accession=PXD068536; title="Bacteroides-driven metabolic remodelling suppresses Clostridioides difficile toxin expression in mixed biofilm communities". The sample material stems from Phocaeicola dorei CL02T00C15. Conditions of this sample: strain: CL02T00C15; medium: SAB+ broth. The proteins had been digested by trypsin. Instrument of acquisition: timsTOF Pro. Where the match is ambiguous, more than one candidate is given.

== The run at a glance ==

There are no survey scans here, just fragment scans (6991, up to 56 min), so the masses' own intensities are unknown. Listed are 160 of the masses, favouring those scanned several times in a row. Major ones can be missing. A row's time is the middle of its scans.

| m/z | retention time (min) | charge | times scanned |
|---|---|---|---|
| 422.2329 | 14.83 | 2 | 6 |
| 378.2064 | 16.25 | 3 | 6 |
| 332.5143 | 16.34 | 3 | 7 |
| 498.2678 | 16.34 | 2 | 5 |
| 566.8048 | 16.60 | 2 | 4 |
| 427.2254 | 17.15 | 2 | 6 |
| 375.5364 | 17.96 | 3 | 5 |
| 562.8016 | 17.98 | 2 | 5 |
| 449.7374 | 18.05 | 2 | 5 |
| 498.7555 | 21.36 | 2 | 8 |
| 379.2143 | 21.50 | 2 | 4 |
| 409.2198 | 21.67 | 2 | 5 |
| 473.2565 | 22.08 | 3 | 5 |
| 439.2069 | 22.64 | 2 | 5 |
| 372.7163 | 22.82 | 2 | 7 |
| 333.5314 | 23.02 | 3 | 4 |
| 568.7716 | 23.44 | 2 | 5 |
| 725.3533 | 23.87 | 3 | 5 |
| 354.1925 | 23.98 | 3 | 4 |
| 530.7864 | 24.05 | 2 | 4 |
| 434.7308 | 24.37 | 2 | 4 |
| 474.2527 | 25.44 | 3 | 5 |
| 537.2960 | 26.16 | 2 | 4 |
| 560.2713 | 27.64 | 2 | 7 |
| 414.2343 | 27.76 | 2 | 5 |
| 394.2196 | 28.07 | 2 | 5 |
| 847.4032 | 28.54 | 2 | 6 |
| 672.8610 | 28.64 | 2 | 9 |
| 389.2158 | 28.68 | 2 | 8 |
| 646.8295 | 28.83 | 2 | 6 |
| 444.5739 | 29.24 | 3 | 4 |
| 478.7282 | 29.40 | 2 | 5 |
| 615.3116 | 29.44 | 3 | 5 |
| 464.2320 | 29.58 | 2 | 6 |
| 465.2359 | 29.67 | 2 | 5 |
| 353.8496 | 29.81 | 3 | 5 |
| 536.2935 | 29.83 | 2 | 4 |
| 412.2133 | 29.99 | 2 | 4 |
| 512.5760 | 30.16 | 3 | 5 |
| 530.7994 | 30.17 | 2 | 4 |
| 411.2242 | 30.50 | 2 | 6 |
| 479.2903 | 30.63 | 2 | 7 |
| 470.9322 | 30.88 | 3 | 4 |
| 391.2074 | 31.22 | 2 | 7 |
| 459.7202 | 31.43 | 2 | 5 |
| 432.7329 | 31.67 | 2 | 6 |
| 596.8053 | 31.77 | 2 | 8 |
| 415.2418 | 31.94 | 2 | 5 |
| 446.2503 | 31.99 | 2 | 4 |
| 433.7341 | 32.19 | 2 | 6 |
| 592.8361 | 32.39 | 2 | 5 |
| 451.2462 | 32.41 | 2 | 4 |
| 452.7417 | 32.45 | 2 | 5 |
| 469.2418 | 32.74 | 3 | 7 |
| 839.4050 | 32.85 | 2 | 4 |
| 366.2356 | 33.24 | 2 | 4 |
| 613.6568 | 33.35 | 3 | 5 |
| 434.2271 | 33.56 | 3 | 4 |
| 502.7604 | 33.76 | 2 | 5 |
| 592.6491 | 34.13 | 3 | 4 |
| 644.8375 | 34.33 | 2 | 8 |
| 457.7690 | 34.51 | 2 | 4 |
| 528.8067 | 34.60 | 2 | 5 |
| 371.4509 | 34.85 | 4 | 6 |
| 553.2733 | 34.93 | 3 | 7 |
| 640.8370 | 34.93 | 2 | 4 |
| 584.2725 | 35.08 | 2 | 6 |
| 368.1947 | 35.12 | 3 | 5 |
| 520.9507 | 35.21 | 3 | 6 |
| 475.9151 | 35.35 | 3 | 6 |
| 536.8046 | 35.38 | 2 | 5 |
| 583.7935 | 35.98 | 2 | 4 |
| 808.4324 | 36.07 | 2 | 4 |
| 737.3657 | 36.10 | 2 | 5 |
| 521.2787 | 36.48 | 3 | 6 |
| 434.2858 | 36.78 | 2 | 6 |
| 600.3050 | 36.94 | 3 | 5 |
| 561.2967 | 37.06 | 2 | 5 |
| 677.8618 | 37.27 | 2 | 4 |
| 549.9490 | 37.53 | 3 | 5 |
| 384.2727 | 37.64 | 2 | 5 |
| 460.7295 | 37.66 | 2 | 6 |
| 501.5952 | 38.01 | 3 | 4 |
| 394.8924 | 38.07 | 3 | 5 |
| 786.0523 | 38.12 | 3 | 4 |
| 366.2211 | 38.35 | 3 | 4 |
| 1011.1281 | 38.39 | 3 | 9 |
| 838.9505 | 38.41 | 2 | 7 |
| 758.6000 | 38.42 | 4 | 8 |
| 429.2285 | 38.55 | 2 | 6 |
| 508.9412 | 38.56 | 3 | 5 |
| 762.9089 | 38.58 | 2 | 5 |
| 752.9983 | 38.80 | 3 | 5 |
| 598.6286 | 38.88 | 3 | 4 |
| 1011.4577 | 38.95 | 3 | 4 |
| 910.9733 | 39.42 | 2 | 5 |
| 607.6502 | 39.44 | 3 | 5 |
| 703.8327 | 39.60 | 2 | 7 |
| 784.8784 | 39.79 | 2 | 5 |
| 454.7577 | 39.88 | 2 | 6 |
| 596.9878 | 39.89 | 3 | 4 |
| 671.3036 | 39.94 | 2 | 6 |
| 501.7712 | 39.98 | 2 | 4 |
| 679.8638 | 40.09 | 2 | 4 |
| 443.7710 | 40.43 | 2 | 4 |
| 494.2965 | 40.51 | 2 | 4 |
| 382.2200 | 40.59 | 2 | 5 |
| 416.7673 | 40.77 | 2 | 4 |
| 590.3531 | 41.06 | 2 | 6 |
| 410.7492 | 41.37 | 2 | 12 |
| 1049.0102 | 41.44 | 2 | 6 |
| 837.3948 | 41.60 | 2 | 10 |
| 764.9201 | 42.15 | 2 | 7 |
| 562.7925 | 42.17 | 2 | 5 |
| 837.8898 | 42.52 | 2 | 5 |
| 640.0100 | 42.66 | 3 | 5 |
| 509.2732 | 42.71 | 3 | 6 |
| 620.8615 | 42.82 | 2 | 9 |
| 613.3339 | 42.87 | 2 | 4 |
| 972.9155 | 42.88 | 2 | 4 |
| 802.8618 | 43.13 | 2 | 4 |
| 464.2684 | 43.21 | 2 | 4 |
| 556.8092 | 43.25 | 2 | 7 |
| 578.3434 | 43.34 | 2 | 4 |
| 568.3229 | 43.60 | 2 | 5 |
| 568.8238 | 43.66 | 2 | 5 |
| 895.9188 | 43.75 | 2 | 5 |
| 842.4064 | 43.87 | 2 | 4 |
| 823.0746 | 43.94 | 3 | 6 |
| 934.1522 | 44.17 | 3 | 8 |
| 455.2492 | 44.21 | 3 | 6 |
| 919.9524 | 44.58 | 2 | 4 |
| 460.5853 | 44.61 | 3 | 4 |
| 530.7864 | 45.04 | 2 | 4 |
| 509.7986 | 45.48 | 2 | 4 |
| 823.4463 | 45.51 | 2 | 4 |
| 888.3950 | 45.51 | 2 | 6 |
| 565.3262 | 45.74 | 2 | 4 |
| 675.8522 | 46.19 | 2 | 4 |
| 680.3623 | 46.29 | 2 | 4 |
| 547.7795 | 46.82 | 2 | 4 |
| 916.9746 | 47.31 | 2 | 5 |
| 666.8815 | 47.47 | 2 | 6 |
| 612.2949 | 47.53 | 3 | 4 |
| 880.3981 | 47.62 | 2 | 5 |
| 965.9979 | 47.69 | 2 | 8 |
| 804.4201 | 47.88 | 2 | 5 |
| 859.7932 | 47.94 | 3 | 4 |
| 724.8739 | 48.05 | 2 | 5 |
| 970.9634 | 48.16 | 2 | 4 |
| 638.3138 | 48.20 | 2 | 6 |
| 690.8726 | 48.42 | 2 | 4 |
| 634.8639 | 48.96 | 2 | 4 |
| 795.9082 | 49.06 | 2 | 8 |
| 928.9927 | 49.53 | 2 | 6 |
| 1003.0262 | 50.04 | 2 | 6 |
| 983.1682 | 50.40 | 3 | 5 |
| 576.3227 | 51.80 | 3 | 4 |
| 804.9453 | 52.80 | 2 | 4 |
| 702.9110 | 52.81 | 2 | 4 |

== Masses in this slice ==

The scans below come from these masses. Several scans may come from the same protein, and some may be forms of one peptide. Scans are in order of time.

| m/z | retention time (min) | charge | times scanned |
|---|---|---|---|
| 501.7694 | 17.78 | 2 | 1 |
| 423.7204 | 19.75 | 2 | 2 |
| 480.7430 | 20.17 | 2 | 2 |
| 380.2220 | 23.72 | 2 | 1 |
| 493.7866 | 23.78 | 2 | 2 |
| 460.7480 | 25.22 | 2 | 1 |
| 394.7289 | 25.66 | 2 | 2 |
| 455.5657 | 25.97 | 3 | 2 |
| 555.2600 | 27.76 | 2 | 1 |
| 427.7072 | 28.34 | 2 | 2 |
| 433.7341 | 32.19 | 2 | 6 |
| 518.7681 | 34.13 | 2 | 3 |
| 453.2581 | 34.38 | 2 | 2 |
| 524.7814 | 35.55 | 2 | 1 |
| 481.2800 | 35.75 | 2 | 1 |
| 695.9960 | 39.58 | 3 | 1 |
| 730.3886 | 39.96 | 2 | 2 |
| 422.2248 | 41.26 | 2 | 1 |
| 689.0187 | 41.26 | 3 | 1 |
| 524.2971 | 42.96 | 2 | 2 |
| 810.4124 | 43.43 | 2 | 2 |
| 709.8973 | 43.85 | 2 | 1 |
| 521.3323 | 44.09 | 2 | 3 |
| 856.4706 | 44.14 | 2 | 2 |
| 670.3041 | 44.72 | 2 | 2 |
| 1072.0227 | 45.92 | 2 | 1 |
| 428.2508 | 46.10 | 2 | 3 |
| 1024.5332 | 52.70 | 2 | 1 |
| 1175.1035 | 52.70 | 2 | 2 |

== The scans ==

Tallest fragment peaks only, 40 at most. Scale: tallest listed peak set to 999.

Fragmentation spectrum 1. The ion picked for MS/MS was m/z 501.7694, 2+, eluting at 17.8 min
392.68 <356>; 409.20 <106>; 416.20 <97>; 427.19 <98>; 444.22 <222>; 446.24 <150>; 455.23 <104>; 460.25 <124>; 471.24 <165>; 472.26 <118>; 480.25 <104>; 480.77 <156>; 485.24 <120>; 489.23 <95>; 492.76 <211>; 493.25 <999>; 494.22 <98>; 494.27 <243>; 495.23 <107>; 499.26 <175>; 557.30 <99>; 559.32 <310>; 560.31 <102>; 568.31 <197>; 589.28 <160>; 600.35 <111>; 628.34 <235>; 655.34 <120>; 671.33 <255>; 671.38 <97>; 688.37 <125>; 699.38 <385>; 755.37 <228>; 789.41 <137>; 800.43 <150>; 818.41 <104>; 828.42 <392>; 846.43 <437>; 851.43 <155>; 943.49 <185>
Candidate sequences:
1. RGTEIAAER | firm
Peak labels: b4-NH3+ = 427.19, b4+ = 444.22, y4+ = 446.24, p-NH3++ = 493.25, b5+ = 557.30, y5+ = 559.32, a6+ = 600.35, b6+ = 628.34, y6-NH3+ = 671.33, a7+ = 671.38, y6+ = 688.37, b7+ = 699.38, y7+ = 789.41, b8+ = 828.42, y8+ = 846.43

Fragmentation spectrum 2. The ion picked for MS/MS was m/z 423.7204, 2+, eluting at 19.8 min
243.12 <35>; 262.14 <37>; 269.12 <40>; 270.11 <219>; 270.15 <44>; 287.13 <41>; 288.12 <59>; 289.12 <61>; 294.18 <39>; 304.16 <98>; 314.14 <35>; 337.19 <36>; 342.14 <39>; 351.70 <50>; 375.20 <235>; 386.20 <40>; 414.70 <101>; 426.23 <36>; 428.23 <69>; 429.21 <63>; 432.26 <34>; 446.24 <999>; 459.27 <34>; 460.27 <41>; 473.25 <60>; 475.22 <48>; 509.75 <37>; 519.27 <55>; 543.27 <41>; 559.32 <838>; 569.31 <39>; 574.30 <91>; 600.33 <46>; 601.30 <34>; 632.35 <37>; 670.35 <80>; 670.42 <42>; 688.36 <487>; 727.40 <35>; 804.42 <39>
Compared with scan 1, this peptide measures about 156.10 Da lighter. The peaks in common include scan 1's y4+, y5+ and y6+. Shifted by that mass: scan 1's b4+ to 288.12 (b3+ here).
Candidate sequences:
1. GTEIAAER | firm
Peak labels: b3-H2O+ = 270.11, y2-NH3+ = 287.13, b3+ = 288.12, y2+ = 304.16, y3+ = 375.20, y7-H2O++ = 386.20, y4-H2O+ = 428.23, y4-NH3+ = 429.21, y4+ = 446.24, y5+ = 559.32, y6-H2O+ = 670.35, y6+ = 688.36

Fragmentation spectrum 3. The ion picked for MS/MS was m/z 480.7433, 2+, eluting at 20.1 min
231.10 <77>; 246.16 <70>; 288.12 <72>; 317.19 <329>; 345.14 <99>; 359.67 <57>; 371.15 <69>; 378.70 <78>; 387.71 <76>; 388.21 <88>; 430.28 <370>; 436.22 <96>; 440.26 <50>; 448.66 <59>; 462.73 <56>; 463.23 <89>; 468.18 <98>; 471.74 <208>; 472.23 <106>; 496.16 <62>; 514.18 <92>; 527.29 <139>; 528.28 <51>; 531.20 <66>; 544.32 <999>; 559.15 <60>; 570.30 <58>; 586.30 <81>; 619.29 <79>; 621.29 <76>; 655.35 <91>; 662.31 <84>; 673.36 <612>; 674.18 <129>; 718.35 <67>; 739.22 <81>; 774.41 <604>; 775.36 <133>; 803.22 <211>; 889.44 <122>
Candidate sequences:
1. ADTENIAAR | firm
Peak labels: int. TE = 231.10, y2+ = 246.16, b3+ = 288.12, y3+ = 317.19, int. TEN = 345.14, y7-H2O++ = 378.70, y7++ = 387.71, y4+ = 430.28, y8-H2O++ = 436.22, p-H2O++ = 471.74, b5-NH3+ = 514.18, y5-NH3+ = 527.29, b5+ = 531.20, y5+ = 544.32, y6-H2O+ = 655.35, y6+ = 673.36, y7+ = 774.41, y8+ = 889.44

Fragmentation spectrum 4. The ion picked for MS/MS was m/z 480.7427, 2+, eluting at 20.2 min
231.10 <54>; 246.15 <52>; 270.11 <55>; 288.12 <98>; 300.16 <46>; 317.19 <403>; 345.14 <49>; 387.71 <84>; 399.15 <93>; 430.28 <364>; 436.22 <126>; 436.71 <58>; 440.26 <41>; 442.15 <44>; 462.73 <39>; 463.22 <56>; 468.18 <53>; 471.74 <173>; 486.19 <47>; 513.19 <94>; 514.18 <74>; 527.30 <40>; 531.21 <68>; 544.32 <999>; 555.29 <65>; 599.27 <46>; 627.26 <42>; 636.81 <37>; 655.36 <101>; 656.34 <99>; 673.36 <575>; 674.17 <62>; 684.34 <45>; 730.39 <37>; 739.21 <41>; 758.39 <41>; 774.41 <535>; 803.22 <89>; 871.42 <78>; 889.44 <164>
The same precursor as scan 3 and at about the same time. Recurring here: that scan's y2+, y3+, y4+, y5+, y6+, y7+, y7++ and y8+.
Candidate sequences:
1. ADTENIAAR | firm
Peak labels: int. TE = 231.10, y2+ = 246.15, b3-H2O+ = 270.11, b3+ = 288.12, y3-NH3+ = 300.16, y3+ = 317.19, int. TEN = 345.14, y7++ = 387.71, b4-H2O+ = 399.15, y4+ = 430.28, y8-H2O++ = 436.22, y8-NH3++ = 436.71, p-H2O++ = 471.74, b5-H2O+ = 513.19, b5-NH3+ = 514.18, y5-NH3+ = 527.30, b5+ = 531.21, y5+ = 544.32, b6-NH3+ = 627.26, y6-H2O+ = 655.36, y6-NH3+ = 656.34, y6+ = 673.36, y7+ = 774.41, y8-H2O+ = 871.42, y8+ = 889.44

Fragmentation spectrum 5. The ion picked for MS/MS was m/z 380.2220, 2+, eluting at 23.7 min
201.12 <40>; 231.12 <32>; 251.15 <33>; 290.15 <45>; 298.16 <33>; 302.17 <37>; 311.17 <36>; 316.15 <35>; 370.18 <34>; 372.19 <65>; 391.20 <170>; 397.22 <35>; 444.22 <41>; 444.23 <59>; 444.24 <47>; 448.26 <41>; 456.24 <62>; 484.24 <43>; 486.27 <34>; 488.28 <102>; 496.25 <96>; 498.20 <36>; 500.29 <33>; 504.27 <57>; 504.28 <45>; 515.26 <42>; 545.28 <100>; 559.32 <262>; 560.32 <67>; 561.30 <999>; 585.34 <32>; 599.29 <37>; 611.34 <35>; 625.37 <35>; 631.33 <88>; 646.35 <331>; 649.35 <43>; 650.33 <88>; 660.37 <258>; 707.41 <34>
Candidate sequences:
1. VVGIESR | fair
Peak labels: y3+ = 391.20, y4-H2O+ = 486.27, y4+ = 504.28, y5+ = 561.30, y6+ = 660.37

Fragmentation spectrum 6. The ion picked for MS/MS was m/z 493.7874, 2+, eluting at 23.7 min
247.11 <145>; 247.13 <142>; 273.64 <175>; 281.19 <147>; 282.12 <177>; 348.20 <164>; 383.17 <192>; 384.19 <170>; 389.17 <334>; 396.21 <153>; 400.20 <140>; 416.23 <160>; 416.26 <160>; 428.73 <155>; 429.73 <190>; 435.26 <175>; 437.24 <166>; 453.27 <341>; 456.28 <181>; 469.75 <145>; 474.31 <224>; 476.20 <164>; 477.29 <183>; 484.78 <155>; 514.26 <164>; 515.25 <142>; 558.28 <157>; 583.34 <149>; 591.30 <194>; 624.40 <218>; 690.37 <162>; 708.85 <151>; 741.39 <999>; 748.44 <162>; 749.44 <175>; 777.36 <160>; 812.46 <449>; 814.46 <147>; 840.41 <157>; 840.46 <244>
Candidate sequences:
1. IREDLGGVK | firm
Peak labels: y8-NH3++ = 428.73, y8++ = 437.24, y5-NH3+ = 456.28, p-H2O++ = 484.78, b4+ = 514.26, b7+ = 741.39, a8+ = 812.46, b8+ = 840.46

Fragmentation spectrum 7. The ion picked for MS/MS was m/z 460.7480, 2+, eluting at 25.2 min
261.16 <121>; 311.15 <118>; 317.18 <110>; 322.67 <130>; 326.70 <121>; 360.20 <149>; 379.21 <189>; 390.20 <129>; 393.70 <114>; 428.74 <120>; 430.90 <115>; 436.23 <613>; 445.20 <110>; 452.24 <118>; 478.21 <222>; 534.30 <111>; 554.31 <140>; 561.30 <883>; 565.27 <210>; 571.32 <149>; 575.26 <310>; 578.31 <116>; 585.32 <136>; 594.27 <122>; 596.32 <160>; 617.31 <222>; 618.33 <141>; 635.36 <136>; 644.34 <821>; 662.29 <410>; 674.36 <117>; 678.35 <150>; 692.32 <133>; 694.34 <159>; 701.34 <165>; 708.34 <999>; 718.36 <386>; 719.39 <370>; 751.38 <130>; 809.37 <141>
Candidate sequences:
1. LVM[Oxidation]VATDR | good
Peak labels: b3+ = 360.20, y4-NH3+ = 445.20, p-NH3++ = 452.24, y5+ = 561.30, y6-CH4SO+ = 644.34, y6+ = 708.34

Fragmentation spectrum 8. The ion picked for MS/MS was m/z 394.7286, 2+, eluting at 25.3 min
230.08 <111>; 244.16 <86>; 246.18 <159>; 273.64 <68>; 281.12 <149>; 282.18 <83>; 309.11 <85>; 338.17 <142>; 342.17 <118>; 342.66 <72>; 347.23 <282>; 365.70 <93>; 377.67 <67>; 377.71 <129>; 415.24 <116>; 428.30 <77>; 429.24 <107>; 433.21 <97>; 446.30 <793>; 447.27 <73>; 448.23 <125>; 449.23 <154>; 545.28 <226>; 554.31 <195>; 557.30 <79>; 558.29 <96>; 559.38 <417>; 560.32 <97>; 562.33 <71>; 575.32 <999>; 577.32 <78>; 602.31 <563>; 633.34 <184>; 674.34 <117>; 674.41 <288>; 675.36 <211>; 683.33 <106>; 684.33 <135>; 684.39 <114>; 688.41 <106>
Candidate sequences:
1. NDIVTVK | firm
Peak labels: b2+ = 230.08, y2+ = 246.18, y3+ = 347.23, y4+ = 446.30, y5+ = 559.38, y6+ = 674.41

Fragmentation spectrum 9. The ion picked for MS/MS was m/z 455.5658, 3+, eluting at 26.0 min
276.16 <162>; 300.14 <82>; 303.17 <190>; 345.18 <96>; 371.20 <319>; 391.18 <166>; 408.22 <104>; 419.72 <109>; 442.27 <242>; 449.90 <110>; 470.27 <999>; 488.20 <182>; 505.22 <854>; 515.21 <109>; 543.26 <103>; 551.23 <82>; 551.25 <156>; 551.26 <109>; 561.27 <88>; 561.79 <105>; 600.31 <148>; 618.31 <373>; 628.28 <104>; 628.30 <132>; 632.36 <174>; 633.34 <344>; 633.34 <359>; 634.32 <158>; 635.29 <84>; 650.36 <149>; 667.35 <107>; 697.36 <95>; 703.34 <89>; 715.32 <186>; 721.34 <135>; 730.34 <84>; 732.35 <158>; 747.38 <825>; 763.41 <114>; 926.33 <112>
Candidate sequences:
1. VRDVYNINDEK | firm
Peak labels: y2+ = 276.16, b3+ = 371.20, y3+ = 391.18, a4+ = 442.27, b4+ = 470.27, y4-NH3+ = 488.20, y4+ = 505.22, y5+ = 618.31, b5+ = 633.34, y6-NH3+ = 715.32, b6-NH3+ = 730.34, y6+ = 732.35, b6+ = 747.38

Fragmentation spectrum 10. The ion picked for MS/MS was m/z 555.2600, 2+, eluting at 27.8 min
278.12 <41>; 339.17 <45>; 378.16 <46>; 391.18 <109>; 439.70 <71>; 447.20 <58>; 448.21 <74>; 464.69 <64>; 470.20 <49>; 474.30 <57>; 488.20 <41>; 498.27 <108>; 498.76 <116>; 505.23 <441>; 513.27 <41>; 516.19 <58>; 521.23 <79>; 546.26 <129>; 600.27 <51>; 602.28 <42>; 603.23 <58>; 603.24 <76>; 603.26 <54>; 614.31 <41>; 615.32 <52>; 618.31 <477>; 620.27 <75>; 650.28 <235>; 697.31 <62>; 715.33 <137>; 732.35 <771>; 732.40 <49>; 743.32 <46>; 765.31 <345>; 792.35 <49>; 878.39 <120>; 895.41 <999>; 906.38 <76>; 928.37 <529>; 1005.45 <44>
Against scan 9, the neutral mass is about 255.17 Da lighter. Shared peaks include that scan's y3+, y4+, y5+ and y6+. Moved by the same mass: that scan's b5+ to 378.16 (b3+ here).
Candidate sequences:
1. DVYNINDEK | firm
Peak labels: int. YN = 278.12, b3+ = 378.16, y3+ = 391.18, y7-NH3++ = 439.70, y7++ = 448.21, y4-NH3+ = 488.20, y4+ = 505.23, p-H2O++ = 546.26, y5+ = 618.31, y6-NH3+ = 715.33, y6+ = 732.35, y7-NH3+ = 878.39, y7+ = 895.41

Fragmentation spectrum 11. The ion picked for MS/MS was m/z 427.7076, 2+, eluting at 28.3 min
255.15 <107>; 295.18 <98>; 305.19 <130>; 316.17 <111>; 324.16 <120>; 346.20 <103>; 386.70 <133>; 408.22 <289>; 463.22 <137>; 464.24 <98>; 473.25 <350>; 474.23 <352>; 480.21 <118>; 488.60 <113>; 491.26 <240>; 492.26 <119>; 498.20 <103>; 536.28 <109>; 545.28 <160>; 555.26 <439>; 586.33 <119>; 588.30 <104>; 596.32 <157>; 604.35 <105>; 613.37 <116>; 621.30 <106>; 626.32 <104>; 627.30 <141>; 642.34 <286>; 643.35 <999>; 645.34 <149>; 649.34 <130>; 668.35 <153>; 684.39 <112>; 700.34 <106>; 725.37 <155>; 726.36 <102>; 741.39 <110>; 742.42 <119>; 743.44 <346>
Candidate sequences:
1. EGLM[Oxidation]NFK | good
Peak labels: y3+ = 408.22, y4-CH4SO+ = 491.26, y4+ = 555.26, y5-CH4SO+ = 604.35, y5+ = 668.35, y6+ = 725.37

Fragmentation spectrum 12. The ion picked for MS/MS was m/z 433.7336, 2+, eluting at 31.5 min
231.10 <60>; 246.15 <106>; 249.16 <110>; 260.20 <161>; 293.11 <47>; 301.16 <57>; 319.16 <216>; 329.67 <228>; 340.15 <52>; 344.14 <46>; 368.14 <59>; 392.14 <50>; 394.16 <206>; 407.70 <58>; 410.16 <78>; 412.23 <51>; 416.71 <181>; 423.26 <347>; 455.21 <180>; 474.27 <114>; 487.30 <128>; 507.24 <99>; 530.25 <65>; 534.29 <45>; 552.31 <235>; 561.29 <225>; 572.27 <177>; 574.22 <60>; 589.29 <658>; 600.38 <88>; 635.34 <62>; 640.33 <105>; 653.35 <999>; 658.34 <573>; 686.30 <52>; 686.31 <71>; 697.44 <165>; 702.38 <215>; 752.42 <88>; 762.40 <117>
Candidate sequences:
1. NVTEYLK | firm
Peak labels: y2+ = 260.20, int. TEY = 394.16, y3+ = 423.26, int. TEYL = 507.24, y4-H2O+ = 534.29, y4+ = 552.31, y5-H2O+ = 635.34, y5+ = 653.35, y6+ = 752.42

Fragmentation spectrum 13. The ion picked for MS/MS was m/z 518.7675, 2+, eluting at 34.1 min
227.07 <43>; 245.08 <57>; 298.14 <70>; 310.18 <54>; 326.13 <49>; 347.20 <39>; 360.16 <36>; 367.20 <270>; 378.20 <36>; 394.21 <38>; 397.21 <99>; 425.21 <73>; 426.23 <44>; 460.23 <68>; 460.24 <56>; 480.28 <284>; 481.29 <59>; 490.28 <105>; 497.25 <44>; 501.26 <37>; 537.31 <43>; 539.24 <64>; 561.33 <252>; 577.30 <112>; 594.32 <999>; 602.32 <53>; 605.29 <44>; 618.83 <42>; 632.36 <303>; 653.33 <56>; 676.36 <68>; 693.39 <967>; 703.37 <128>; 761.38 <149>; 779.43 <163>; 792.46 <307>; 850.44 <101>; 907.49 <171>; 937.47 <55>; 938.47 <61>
Candidate sequences:
1. EDVVNLGYK | firm
Peak labels: b2+ = 245.08, y2+ = 310.18, b3-H2O+ = 326.13, y6++ = 347.20, y3+ = 367.20, b4-H2O+ = 425.21, y4+ = 480.28, b5-H2O+ = 539.24, y5-NH3+ = 577.30, y5+ = 594.32, y6-NH3+ = 676.36, y6+ = 693.39, y7+ = 792.46, y8+ = 907.49

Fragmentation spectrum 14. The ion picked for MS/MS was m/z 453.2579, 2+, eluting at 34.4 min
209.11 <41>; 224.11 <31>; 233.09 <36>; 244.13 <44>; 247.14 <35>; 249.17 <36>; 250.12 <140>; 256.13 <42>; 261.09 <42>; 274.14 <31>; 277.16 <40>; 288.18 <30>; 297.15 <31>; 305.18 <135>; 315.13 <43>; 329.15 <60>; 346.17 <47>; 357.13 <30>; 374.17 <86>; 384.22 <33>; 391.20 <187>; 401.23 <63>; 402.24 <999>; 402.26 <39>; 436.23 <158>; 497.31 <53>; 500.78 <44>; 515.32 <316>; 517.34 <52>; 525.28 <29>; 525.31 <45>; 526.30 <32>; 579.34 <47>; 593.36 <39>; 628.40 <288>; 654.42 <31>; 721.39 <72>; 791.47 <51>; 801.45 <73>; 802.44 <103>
Candidate sequences:
1. NYLIPTGK | firm
Peak labels: a2+ = 250.12, int. PTG = 256.13, b2-NH3+ = 261.09, int. YL = 277.16, y3+ = 305.18, b3-NH3+ = 374.17, y4-H2O+ = 384.22, b3+ = 391.20, y4+ = 402.24, y5-H2O+ = 497.31, y5+ = 515.32, y6+ = 628.40, y7+ = 791.47

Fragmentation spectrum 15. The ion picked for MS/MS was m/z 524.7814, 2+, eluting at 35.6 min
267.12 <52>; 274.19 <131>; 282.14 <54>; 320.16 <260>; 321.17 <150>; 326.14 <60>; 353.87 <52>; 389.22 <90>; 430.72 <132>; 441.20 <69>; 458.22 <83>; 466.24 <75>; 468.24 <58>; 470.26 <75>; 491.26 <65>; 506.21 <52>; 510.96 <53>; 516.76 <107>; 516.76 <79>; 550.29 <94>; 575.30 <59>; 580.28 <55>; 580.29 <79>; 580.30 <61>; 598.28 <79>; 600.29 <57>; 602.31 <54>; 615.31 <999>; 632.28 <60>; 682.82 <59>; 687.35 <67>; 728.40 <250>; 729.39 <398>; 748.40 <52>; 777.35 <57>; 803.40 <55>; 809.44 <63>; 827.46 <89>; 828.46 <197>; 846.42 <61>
Candidate sequences: none found

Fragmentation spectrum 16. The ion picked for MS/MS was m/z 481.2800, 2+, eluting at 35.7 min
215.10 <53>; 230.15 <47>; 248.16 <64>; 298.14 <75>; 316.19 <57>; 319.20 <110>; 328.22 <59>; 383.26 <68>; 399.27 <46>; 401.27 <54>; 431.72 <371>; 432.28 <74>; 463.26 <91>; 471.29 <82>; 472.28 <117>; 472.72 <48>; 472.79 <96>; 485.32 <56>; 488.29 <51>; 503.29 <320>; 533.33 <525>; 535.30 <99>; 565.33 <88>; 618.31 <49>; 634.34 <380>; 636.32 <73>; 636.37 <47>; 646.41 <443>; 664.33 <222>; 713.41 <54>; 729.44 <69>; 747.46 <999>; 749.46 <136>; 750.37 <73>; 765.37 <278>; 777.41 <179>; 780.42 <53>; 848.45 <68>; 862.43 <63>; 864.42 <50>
Candidate sequences:
1. DVTLTIATK | firm
Peak labels: y2-H2O+ = 230.15, y2+ = 248.16, b3-H2O+ = 298.14, int. TLT = 316.19, y3+ = 319.20, int. LTI = 328.22, y4+ = 432.28, p-H2O++ = 472.28, y5+ = 533.33, y6+ = 646.41, y7-H2O+ = 729.44, y7+ = 747.46

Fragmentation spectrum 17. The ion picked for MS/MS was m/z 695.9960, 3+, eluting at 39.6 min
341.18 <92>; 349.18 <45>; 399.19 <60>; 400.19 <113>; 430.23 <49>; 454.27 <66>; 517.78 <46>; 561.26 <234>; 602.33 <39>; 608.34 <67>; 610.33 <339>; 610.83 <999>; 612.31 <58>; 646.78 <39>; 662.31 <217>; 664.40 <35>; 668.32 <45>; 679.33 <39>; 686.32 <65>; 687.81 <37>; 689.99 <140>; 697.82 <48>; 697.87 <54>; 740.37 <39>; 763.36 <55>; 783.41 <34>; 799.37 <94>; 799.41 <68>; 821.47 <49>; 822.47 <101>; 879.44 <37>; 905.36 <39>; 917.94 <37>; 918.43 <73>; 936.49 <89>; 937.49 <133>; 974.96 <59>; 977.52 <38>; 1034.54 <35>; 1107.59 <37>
Candidate sequences:
1. HNGTIYLMDEIHTPDSSR | good
Peak labels: y3+ = 349.18, y7++ = 400.19, y5+ = 561.26, y6+ = 662.31, b6+ = 686.32, p-H2O+++ = 689.99, b13++ = 763.36, y7+ = 799.37, b7+ = 799.41, y16++ = 917.94, y16++ 13C = 918.43, y17++ = 974.96

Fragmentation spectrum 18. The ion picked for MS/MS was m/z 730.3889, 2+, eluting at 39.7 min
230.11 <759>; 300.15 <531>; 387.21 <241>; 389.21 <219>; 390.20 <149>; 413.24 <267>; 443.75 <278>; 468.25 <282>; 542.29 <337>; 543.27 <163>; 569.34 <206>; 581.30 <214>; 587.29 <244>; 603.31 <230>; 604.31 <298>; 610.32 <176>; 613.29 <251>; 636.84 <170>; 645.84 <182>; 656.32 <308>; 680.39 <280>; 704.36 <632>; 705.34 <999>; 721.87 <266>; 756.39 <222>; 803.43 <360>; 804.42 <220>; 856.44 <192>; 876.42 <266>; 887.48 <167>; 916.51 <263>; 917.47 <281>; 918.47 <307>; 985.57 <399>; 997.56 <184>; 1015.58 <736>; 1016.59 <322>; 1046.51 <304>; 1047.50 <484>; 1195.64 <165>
Candidate sequences:
1. LADRSIVVMDGAGR | tentative
2. WKPMISIEEGLR as its M+1 isotope | speculative
More than one sequence is compatible with the scan.
Peak labels, assuming the first: b3+ = 300.15, b10-NH3++ = 542.29, y7+ = 705.34, p-NH3++ = 721.87, y8+ = 804.42, y9+ = 917.47, y9+ 13C = 918.47
Likely interfering peptide: DALLENVTVDANGK (2+, m/z 729.88): y4+ = 389.21, b4+ = 413.24, y6+ = 603.31, b6+ = 656.32, y7+ = 704.36, y8+ = 803.43, b8+ = 856.44, y10+ = 1046.51

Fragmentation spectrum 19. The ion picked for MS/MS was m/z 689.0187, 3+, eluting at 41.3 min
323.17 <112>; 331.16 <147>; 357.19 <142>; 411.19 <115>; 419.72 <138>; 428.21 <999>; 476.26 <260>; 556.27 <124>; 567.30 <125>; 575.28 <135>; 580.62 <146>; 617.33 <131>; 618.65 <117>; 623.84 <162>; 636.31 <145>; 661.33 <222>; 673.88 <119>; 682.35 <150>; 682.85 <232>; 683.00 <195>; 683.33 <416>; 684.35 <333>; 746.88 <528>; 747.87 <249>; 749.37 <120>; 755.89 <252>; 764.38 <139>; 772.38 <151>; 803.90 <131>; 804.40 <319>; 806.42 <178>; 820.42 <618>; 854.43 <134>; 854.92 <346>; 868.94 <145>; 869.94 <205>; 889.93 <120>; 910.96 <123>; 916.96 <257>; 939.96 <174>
Candidate sequences: no peptide assigned

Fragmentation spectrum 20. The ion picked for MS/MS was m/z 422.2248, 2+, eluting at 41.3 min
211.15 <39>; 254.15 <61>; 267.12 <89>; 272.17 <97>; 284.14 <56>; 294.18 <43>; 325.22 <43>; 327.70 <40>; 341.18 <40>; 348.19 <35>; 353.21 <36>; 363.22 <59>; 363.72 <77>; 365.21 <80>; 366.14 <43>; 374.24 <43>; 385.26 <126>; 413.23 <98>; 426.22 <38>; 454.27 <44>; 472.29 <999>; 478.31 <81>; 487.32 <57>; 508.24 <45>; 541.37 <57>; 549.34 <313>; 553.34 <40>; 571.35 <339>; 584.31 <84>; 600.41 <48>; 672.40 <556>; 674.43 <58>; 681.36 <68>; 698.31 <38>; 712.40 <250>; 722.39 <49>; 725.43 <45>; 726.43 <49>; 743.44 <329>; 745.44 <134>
Candidate sequences:
1. MYALAFK | firm
Peak labels: a2+ = 267.12, y2+ = 294.18, y3-NH3+ = 348.19, y3+ = 365.21, b3+ = 366.14, p-H2O++ = 413.23, y4+ = 478.31, y5+ = 549.34, y6+ = 712.40

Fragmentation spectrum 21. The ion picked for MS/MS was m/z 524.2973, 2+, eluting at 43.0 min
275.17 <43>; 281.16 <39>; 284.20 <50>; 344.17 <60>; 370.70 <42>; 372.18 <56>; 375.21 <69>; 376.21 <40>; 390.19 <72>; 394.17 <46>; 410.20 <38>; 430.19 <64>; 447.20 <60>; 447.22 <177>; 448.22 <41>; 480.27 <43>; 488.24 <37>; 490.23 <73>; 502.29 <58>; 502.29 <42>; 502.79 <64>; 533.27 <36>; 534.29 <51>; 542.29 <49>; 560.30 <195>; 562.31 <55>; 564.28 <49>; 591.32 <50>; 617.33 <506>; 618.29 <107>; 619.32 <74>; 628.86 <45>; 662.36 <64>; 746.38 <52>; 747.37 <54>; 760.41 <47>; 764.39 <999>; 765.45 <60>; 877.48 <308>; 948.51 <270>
Candidate sequences:
1. VAIFGLGDQK | firm
Peak labels: y2+ = 275.17, b3+ = 284.20, y3-H2O+ = 372.18, int. FGLG = 375.21, y3+ = 390.19, y4-NH3+ = 430.19, y4+ = 447.22, y5-H2O+ = 542.29, y5+ = 560.30, y6+ = 617.33, y7-H2O+ = 746.38, y7-NH3+ = 747.37, y7+ = 764.39, y8+ = 877.48, y9+ = 948.51

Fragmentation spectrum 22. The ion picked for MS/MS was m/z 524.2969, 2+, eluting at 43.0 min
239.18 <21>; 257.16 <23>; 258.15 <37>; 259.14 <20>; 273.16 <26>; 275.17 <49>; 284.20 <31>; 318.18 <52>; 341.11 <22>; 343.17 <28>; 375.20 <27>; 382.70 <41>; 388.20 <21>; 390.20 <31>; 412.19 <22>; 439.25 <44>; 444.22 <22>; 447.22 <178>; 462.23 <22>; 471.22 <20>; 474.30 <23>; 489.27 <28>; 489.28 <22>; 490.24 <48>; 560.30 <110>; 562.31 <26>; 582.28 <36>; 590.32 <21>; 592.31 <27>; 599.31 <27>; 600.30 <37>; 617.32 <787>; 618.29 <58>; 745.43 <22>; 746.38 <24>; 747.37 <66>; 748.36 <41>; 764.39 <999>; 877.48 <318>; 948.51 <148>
The same precursor as scan 21 and at about the same time. Recurring here: scan 21's y2+, y3+, y4+, y5+, y6+, y7+, y8+ and y9+.
Candidate sequences:
1. VAIFGLGDQK | firm
Peak labels: y2-H2O+ = 257.16, y2-NH3+ = 258.15, y2+ = 275.17, b3+ = 284.20, int. IFG = 318.18, y7++ = 382.70, y3+ = 390.20, y8++ = 439.25, y4+ = 447.22, y5+ = 560.30, y6-H2O+ = 599.31, y6-NH3+ = 600.30, y6+ = 617.32, y7-H2O+ = 746.38, y7+ = 764.39, y8+ = 877.48, y9+ = 948.51

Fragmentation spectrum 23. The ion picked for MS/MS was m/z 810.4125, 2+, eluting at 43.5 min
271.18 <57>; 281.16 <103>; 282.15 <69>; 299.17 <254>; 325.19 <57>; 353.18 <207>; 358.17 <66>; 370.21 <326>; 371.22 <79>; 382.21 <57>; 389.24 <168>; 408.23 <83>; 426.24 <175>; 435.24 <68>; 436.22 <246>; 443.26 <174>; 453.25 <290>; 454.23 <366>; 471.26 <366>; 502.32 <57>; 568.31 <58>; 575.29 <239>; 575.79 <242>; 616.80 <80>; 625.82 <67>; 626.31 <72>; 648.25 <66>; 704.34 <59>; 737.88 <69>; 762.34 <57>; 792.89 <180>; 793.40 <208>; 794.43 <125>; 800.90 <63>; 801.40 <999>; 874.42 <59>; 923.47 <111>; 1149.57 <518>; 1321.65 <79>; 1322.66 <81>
Candidate sequences:
1. QGLATPEEYEILEK | firm
Peak labels: a3+ = 271.18, b3-H2O+ = 281.16, b3-NH3+ = 282.15, b3+ = 299.17, b4-NH3+ = 353.18, b4+ = 370.21, y3+ = 389.24, a5+ = 443.26, b5-H2O+ = 453.25, b5-NH3+ = 454.23, b5+ = 471.26, y4+ = 502.32, b6+ = 568.31, y9++ = 575.29, y9++ 13C = 575.79, y10-H2O++ = 616.80, y10++ = 625.82, y10++ 13C = 626.31, int. PEEYE = 648.25, y13-NH3++ = 737.88, y6+ = 794.43, p-H2O++ = 801.40, y7+ = 923.47, y9+ = 1149.57, y11+ = 1321.65, y11+ 13C = 1322.66

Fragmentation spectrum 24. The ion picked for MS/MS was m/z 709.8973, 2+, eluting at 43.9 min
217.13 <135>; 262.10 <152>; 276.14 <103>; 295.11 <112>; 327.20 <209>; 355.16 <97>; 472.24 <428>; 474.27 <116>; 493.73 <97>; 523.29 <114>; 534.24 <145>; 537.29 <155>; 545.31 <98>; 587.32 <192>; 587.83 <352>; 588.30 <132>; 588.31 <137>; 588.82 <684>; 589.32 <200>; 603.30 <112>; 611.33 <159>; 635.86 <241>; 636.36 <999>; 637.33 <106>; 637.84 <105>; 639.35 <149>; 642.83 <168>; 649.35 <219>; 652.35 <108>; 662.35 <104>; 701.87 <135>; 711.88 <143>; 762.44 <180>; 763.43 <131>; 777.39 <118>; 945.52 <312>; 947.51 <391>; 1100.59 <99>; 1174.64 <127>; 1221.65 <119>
Candidate sequences:
1. VVFQAESDALIVK | good
Peak labels: b4+ = 474.27, y10++ = 537.29, b5+ = 545.31, y9+ = 945.52

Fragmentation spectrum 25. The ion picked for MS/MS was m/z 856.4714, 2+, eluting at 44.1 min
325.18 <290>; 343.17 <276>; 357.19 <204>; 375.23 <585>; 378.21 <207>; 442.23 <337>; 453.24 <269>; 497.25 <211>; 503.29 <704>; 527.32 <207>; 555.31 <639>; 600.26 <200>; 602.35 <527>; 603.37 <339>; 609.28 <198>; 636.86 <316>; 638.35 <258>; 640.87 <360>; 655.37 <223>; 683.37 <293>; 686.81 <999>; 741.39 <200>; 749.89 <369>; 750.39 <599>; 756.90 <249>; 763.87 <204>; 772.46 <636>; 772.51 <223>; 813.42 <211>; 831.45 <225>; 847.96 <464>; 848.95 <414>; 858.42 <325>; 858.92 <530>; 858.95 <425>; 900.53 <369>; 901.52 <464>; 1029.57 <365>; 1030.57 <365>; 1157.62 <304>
Candidate sequences:
1. VLNDLQEQGLVQLSR | firm
Peak labels: y3+ = 375.23, b4+ = 442.23, y4+ = 503.29, b5+ = 555.31, b6+ = 683.37, y13-H2O++ = 741.39, y13++ = 750.39, y7+ = 772.46, p-NH3++ = 847.96, y8+ = 900.53, y9+ = 1029.57, y9+ 13C = 1030.57, y10+ = 1157.62

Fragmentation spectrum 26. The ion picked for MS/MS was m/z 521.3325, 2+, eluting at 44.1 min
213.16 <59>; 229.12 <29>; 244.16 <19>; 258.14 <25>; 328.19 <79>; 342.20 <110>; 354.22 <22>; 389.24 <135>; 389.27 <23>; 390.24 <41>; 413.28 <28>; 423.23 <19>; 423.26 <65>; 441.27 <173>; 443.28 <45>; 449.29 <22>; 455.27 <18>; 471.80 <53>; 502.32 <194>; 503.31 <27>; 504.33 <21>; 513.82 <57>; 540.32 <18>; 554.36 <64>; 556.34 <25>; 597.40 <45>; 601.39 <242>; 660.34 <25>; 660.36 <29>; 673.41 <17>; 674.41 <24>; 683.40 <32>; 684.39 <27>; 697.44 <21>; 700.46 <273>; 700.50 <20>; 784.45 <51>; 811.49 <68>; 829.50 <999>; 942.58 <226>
Candidate sequences:
1. VIEVVLIEK | firm
Peak labels: b2+ = 213.16, y2-H2O+ = 258.14, int. EVV = 328.19, b3+ = 342.20, y3+ = 389.24, a4+ = 413.28, b4-H2O+ = 423.26, b4+ = 441.27, y8++ = 471.80, y4+ = 502.32, y5+ = 601.39, y6+ = 700.46, y7-H2O+ = 811.49, y7+ = 829.50, y8+ = 942.58

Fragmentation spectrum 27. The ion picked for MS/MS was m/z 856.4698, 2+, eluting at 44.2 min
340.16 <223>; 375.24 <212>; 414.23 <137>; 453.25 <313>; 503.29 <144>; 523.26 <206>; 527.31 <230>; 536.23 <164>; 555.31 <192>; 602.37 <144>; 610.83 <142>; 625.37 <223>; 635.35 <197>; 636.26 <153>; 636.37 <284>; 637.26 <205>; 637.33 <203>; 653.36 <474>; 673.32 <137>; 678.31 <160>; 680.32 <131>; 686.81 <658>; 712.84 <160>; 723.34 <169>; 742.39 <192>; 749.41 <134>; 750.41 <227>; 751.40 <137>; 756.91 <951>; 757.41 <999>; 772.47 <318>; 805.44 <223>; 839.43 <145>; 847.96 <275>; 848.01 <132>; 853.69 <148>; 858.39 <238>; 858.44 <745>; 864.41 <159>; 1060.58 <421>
The same precursor as scan 25 and at about the same time. The peaks in common include that scan's b5+, y3+, y4+ and y7+.
Candidate sequences:
1. VLNDLQEQGLVQLSR | good
Peak labels: y3+ = 375.24, y4+ = 503.29, b5+ = 555.31, y5+ = 602.37, y7+ = 772.47, p-NH3++ = 847.96

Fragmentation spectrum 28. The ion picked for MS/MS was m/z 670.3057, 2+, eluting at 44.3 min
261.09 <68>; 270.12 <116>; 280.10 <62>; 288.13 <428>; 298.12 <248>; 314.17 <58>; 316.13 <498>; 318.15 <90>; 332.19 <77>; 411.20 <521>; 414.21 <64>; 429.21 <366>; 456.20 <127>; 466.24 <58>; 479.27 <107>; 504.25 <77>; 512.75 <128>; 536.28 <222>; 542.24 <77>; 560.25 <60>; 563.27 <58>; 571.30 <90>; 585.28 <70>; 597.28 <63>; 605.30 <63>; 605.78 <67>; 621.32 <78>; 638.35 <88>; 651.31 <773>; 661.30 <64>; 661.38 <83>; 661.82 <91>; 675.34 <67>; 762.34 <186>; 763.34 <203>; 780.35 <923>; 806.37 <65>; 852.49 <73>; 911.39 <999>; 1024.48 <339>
Candidate sequences:
1. EWLMEN[Deamidated]GFQGK | firm
Peak labels: int. ME = 261.09, a2+ = 288.13, b2-H2O+ = 298.12, b2+ = 316.13, y3+ = 332.19, b3-H2O+ = 411.20, b3+ = 429.21, y8++ = 456.20, y9++ = 512.75, y5+ = 536.28, b4-H2O+ = 542.24, b4+ = 560.25, y10++ = 605.78, y6+ = 651.31, p-H2O++ = 661.30, y7-H2O+ = 762.34, y7+ = 780.35, y8+ = 911.39, y9+ = 1024.48

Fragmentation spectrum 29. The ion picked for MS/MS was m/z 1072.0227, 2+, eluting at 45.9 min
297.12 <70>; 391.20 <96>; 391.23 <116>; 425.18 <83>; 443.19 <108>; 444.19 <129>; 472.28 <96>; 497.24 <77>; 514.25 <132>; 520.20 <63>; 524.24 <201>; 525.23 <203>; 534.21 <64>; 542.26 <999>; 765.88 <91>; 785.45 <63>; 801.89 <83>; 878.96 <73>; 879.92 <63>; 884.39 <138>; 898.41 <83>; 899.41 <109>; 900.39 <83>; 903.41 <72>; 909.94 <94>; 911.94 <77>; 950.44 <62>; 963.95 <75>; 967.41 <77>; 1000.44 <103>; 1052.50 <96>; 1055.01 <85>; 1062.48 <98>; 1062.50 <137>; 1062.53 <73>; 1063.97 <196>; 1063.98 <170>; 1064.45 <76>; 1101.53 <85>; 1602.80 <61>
Candidate sequences:
1. EGQQVPEMTPEIVNSISER | tentative
Peak labels: b3-H2O+ = 297.12, y3+ = 391.20, b4-H2O+ = 425.18, b4+ = 443.19, b5-H2O+ = 524.24, b5-NH3+ = 525.23, b5+ = 542.26, b9+ = 1000.44

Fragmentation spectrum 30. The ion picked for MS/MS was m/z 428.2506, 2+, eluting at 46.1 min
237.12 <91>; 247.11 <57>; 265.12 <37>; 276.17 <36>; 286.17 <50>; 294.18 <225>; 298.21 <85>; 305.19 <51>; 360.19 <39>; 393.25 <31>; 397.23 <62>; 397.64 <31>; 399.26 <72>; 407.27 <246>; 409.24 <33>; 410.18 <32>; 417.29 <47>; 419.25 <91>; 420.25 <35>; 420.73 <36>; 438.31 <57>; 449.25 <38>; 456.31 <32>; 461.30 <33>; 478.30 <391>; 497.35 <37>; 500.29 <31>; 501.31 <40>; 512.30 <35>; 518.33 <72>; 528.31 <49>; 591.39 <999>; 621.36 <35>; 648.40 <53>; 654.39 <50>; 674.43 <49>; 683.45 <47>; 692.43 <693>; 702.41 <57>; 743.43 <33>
Candidate sequences:
1. YTLALFK | firm
Peak labels: a2+ = 237.12, b2-H2O+ = 247.11, b2+ = 265.12, int. TLA = 286.17, y2+ = 294.18, int. LAL = 298.21, b3-H2O+ = 360.19, int. TLAL = 399.26, y3+ = 407.27, p-H2O++ = 419.25, y4+ = 478.30, y5+ = 591.39, y6-H2O+ = 674.43, y6+ = 692.43

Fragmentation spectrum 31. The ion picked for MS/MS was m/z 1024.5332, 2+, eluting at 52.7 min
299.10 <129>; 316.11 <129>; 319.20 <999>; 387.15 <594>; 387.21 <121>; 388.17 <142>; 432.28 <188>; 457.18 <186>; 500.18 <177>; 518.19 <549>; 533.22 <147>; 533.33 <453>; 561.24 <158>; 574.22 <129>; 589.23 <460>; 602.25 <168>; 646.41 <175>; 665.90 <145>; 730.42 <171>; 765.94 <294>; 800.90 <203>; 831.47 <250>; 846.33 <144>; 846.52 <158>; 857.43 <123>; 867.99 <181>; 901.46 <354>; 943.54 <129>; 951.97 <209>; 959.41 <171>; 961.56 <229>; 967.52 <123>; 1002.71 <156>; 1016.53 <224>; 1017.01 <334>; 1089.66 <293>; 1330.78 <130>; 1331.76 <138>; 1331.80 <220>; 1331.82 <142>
Relative to scan 16, this peptide measures about 1086.51 Da heavier. Shared peaks include scan 16's y3+, y4+, y5+ and y6+.
Candidate sequences:
1. DAEAMAEQLKDVTLTIATK | firm
Peak labels: y3+ = 319.20, b4+ = 387.15, y4+ = 432.28, b5-H2O+ = 500.18, b5+ = 518.19, y5+ = 533.33, b6+ = 589.23, y6+ = 646.41, y12++ = 665.90, y13++ = 730.42, y14++ = 765.94, y15++ = 831.47, b8+ = 846.33, y8+ = 846.52, y9-H2O+ = 943.54, b9+ = 959.41, y9+ = 961.56, y10+ = 1089.66, y12+ = 1330.78

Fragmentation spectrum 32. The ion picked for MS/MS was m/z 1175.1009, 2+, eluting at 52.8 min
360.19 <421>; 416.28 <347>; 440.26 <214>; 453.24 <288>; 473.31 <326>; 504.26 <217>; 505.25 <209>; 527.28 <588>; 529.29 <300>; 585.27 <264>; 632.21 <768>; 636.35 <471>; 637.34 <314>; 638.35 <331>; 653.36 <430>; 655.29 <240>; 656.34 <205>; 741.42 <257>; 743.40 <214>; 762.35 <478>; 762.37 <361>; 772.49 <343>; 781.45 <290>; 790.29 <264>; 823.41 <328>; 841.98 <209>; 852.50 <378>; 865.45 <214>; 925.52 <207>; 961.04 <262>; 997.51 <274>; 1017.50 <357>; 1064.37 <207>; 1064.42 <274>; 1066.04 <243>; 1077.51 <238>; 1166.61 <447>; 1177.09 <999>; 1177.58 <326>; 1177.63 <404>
Candidate sequences: no confident match

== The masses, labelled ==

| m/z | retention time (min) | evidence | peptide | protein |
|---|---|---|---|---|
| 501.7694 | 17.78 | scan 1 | RGTEIAAER | purC |
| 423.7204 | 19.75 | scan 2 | GTEIAAER | purC |
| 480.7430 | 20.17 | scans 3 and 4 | ADTENIAAR | purC |
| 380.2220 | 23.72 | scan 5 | VVGIESR (uncertain) | apt, if the peptide is right |
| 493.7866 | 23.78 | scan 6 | IREDLGGVK | Flavodoxin (A0A076J6F5) |
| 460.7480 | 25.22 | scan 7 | LVM[Oxidation]VATDR | purC |
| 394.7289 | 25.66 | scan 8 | NDIVTVK | rplI |
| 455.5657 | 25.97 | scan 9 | VRDVYNINDEK | purC |
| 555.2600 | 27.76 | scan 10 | DVYNINDEK | purC |
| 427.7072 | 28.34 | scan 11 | EGLM[Oxidation]NFK | Uncharacterized protein (A0A5C6L8H9) |
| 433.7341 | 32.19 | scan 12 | NVTEYLK | purC |
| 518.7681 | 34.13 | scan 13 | EDVVNLGYK | rplI |
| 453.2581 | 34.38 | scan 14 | NYLIPTGK | rplI |
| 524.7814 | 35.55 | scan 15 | unknown | - |
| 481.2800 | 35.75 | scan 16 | DVTLTIATK | rplI |
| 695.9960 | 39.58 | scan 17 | HNGTIYLMDEIHTPDSSR | purC |
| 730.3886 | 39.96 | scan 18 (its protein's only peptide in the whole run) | LADRSIVVMDGAGR (only a guess) | DEAD/DEAH box helicase (A0AAX2R3S9), if the peptide is right (rests on one peptide) |
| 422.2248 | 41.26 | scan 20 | MYALAFK | SufE family protein (A0A1Y4PR55) |
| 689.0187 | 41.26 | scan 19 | unknown | - |
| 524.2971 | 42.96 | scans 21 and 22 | VAIFGLGDQK | Flavodoxin (A0A076J6F5) |
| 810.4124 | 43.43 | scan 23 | QGLATPEEYEILEK | purC |
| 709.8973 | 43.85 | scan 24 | VVFQAESDALIVK | SufE family protein (A0A1Y4PR55) |
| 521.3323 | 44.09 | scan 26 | VIEVVLIEK | Flavodoxin (A0A076J6F5) |
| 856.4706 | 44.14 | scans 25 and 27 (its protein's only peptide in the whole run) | VLNDLQEQGLVQLSR | Crp/Fnr family transcriptional regulator (A0A5C6LFZ7) (rests on one peptide) |
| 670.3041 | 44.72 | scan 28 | EWLMEN[Deamidated]GFQGK | purC |
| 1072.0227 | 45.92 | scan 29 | EGQQVPEMTPEIVNSISER (uncertain) | purC, if the peptide is right |
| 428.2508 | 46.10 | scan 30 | YTLALFK | purC |
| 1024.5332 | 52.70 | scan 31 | DAEAMAEQLKDVTLTIATK | rplI |
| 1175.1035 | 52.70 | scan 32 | unknown | - |

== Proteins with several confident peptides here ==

- Scans 1, 2, 3, 4, 7, 9, 10, 12, 17, 23, 28 and 30: 11 peptides of Phosphoribosylaminoimidazole-succinocarboxamide synthase (purC, A0A5C6LIW6). These scans cover residues 23-41, 164-193, 207-224, 251-261, 296-304 and 308-314 of its 314 residues. Scan 29 may belong here too.
- Scans 6, 21, 22 and 26: 3 peptides of Flavodoxin (CE91St7_23810, A0A076J6F5). These scans cover residues 22-39 and 84-93 of its 174 residues.
- Scans 8, 13, 14, 16 and 31: 5 peptides of Large ribosomal subunit protein bL9 (rplI, A0A5C6L934). These scans cover residues 7-22, 28-35 and 64-82 of its 147 residues.
- Scans 20 and 24: 2 peptides of SufE family protein (F2Z07_09525, A0A1Y4PR55). These scans cover residues 67-79 and 131-137 of its 142 residues.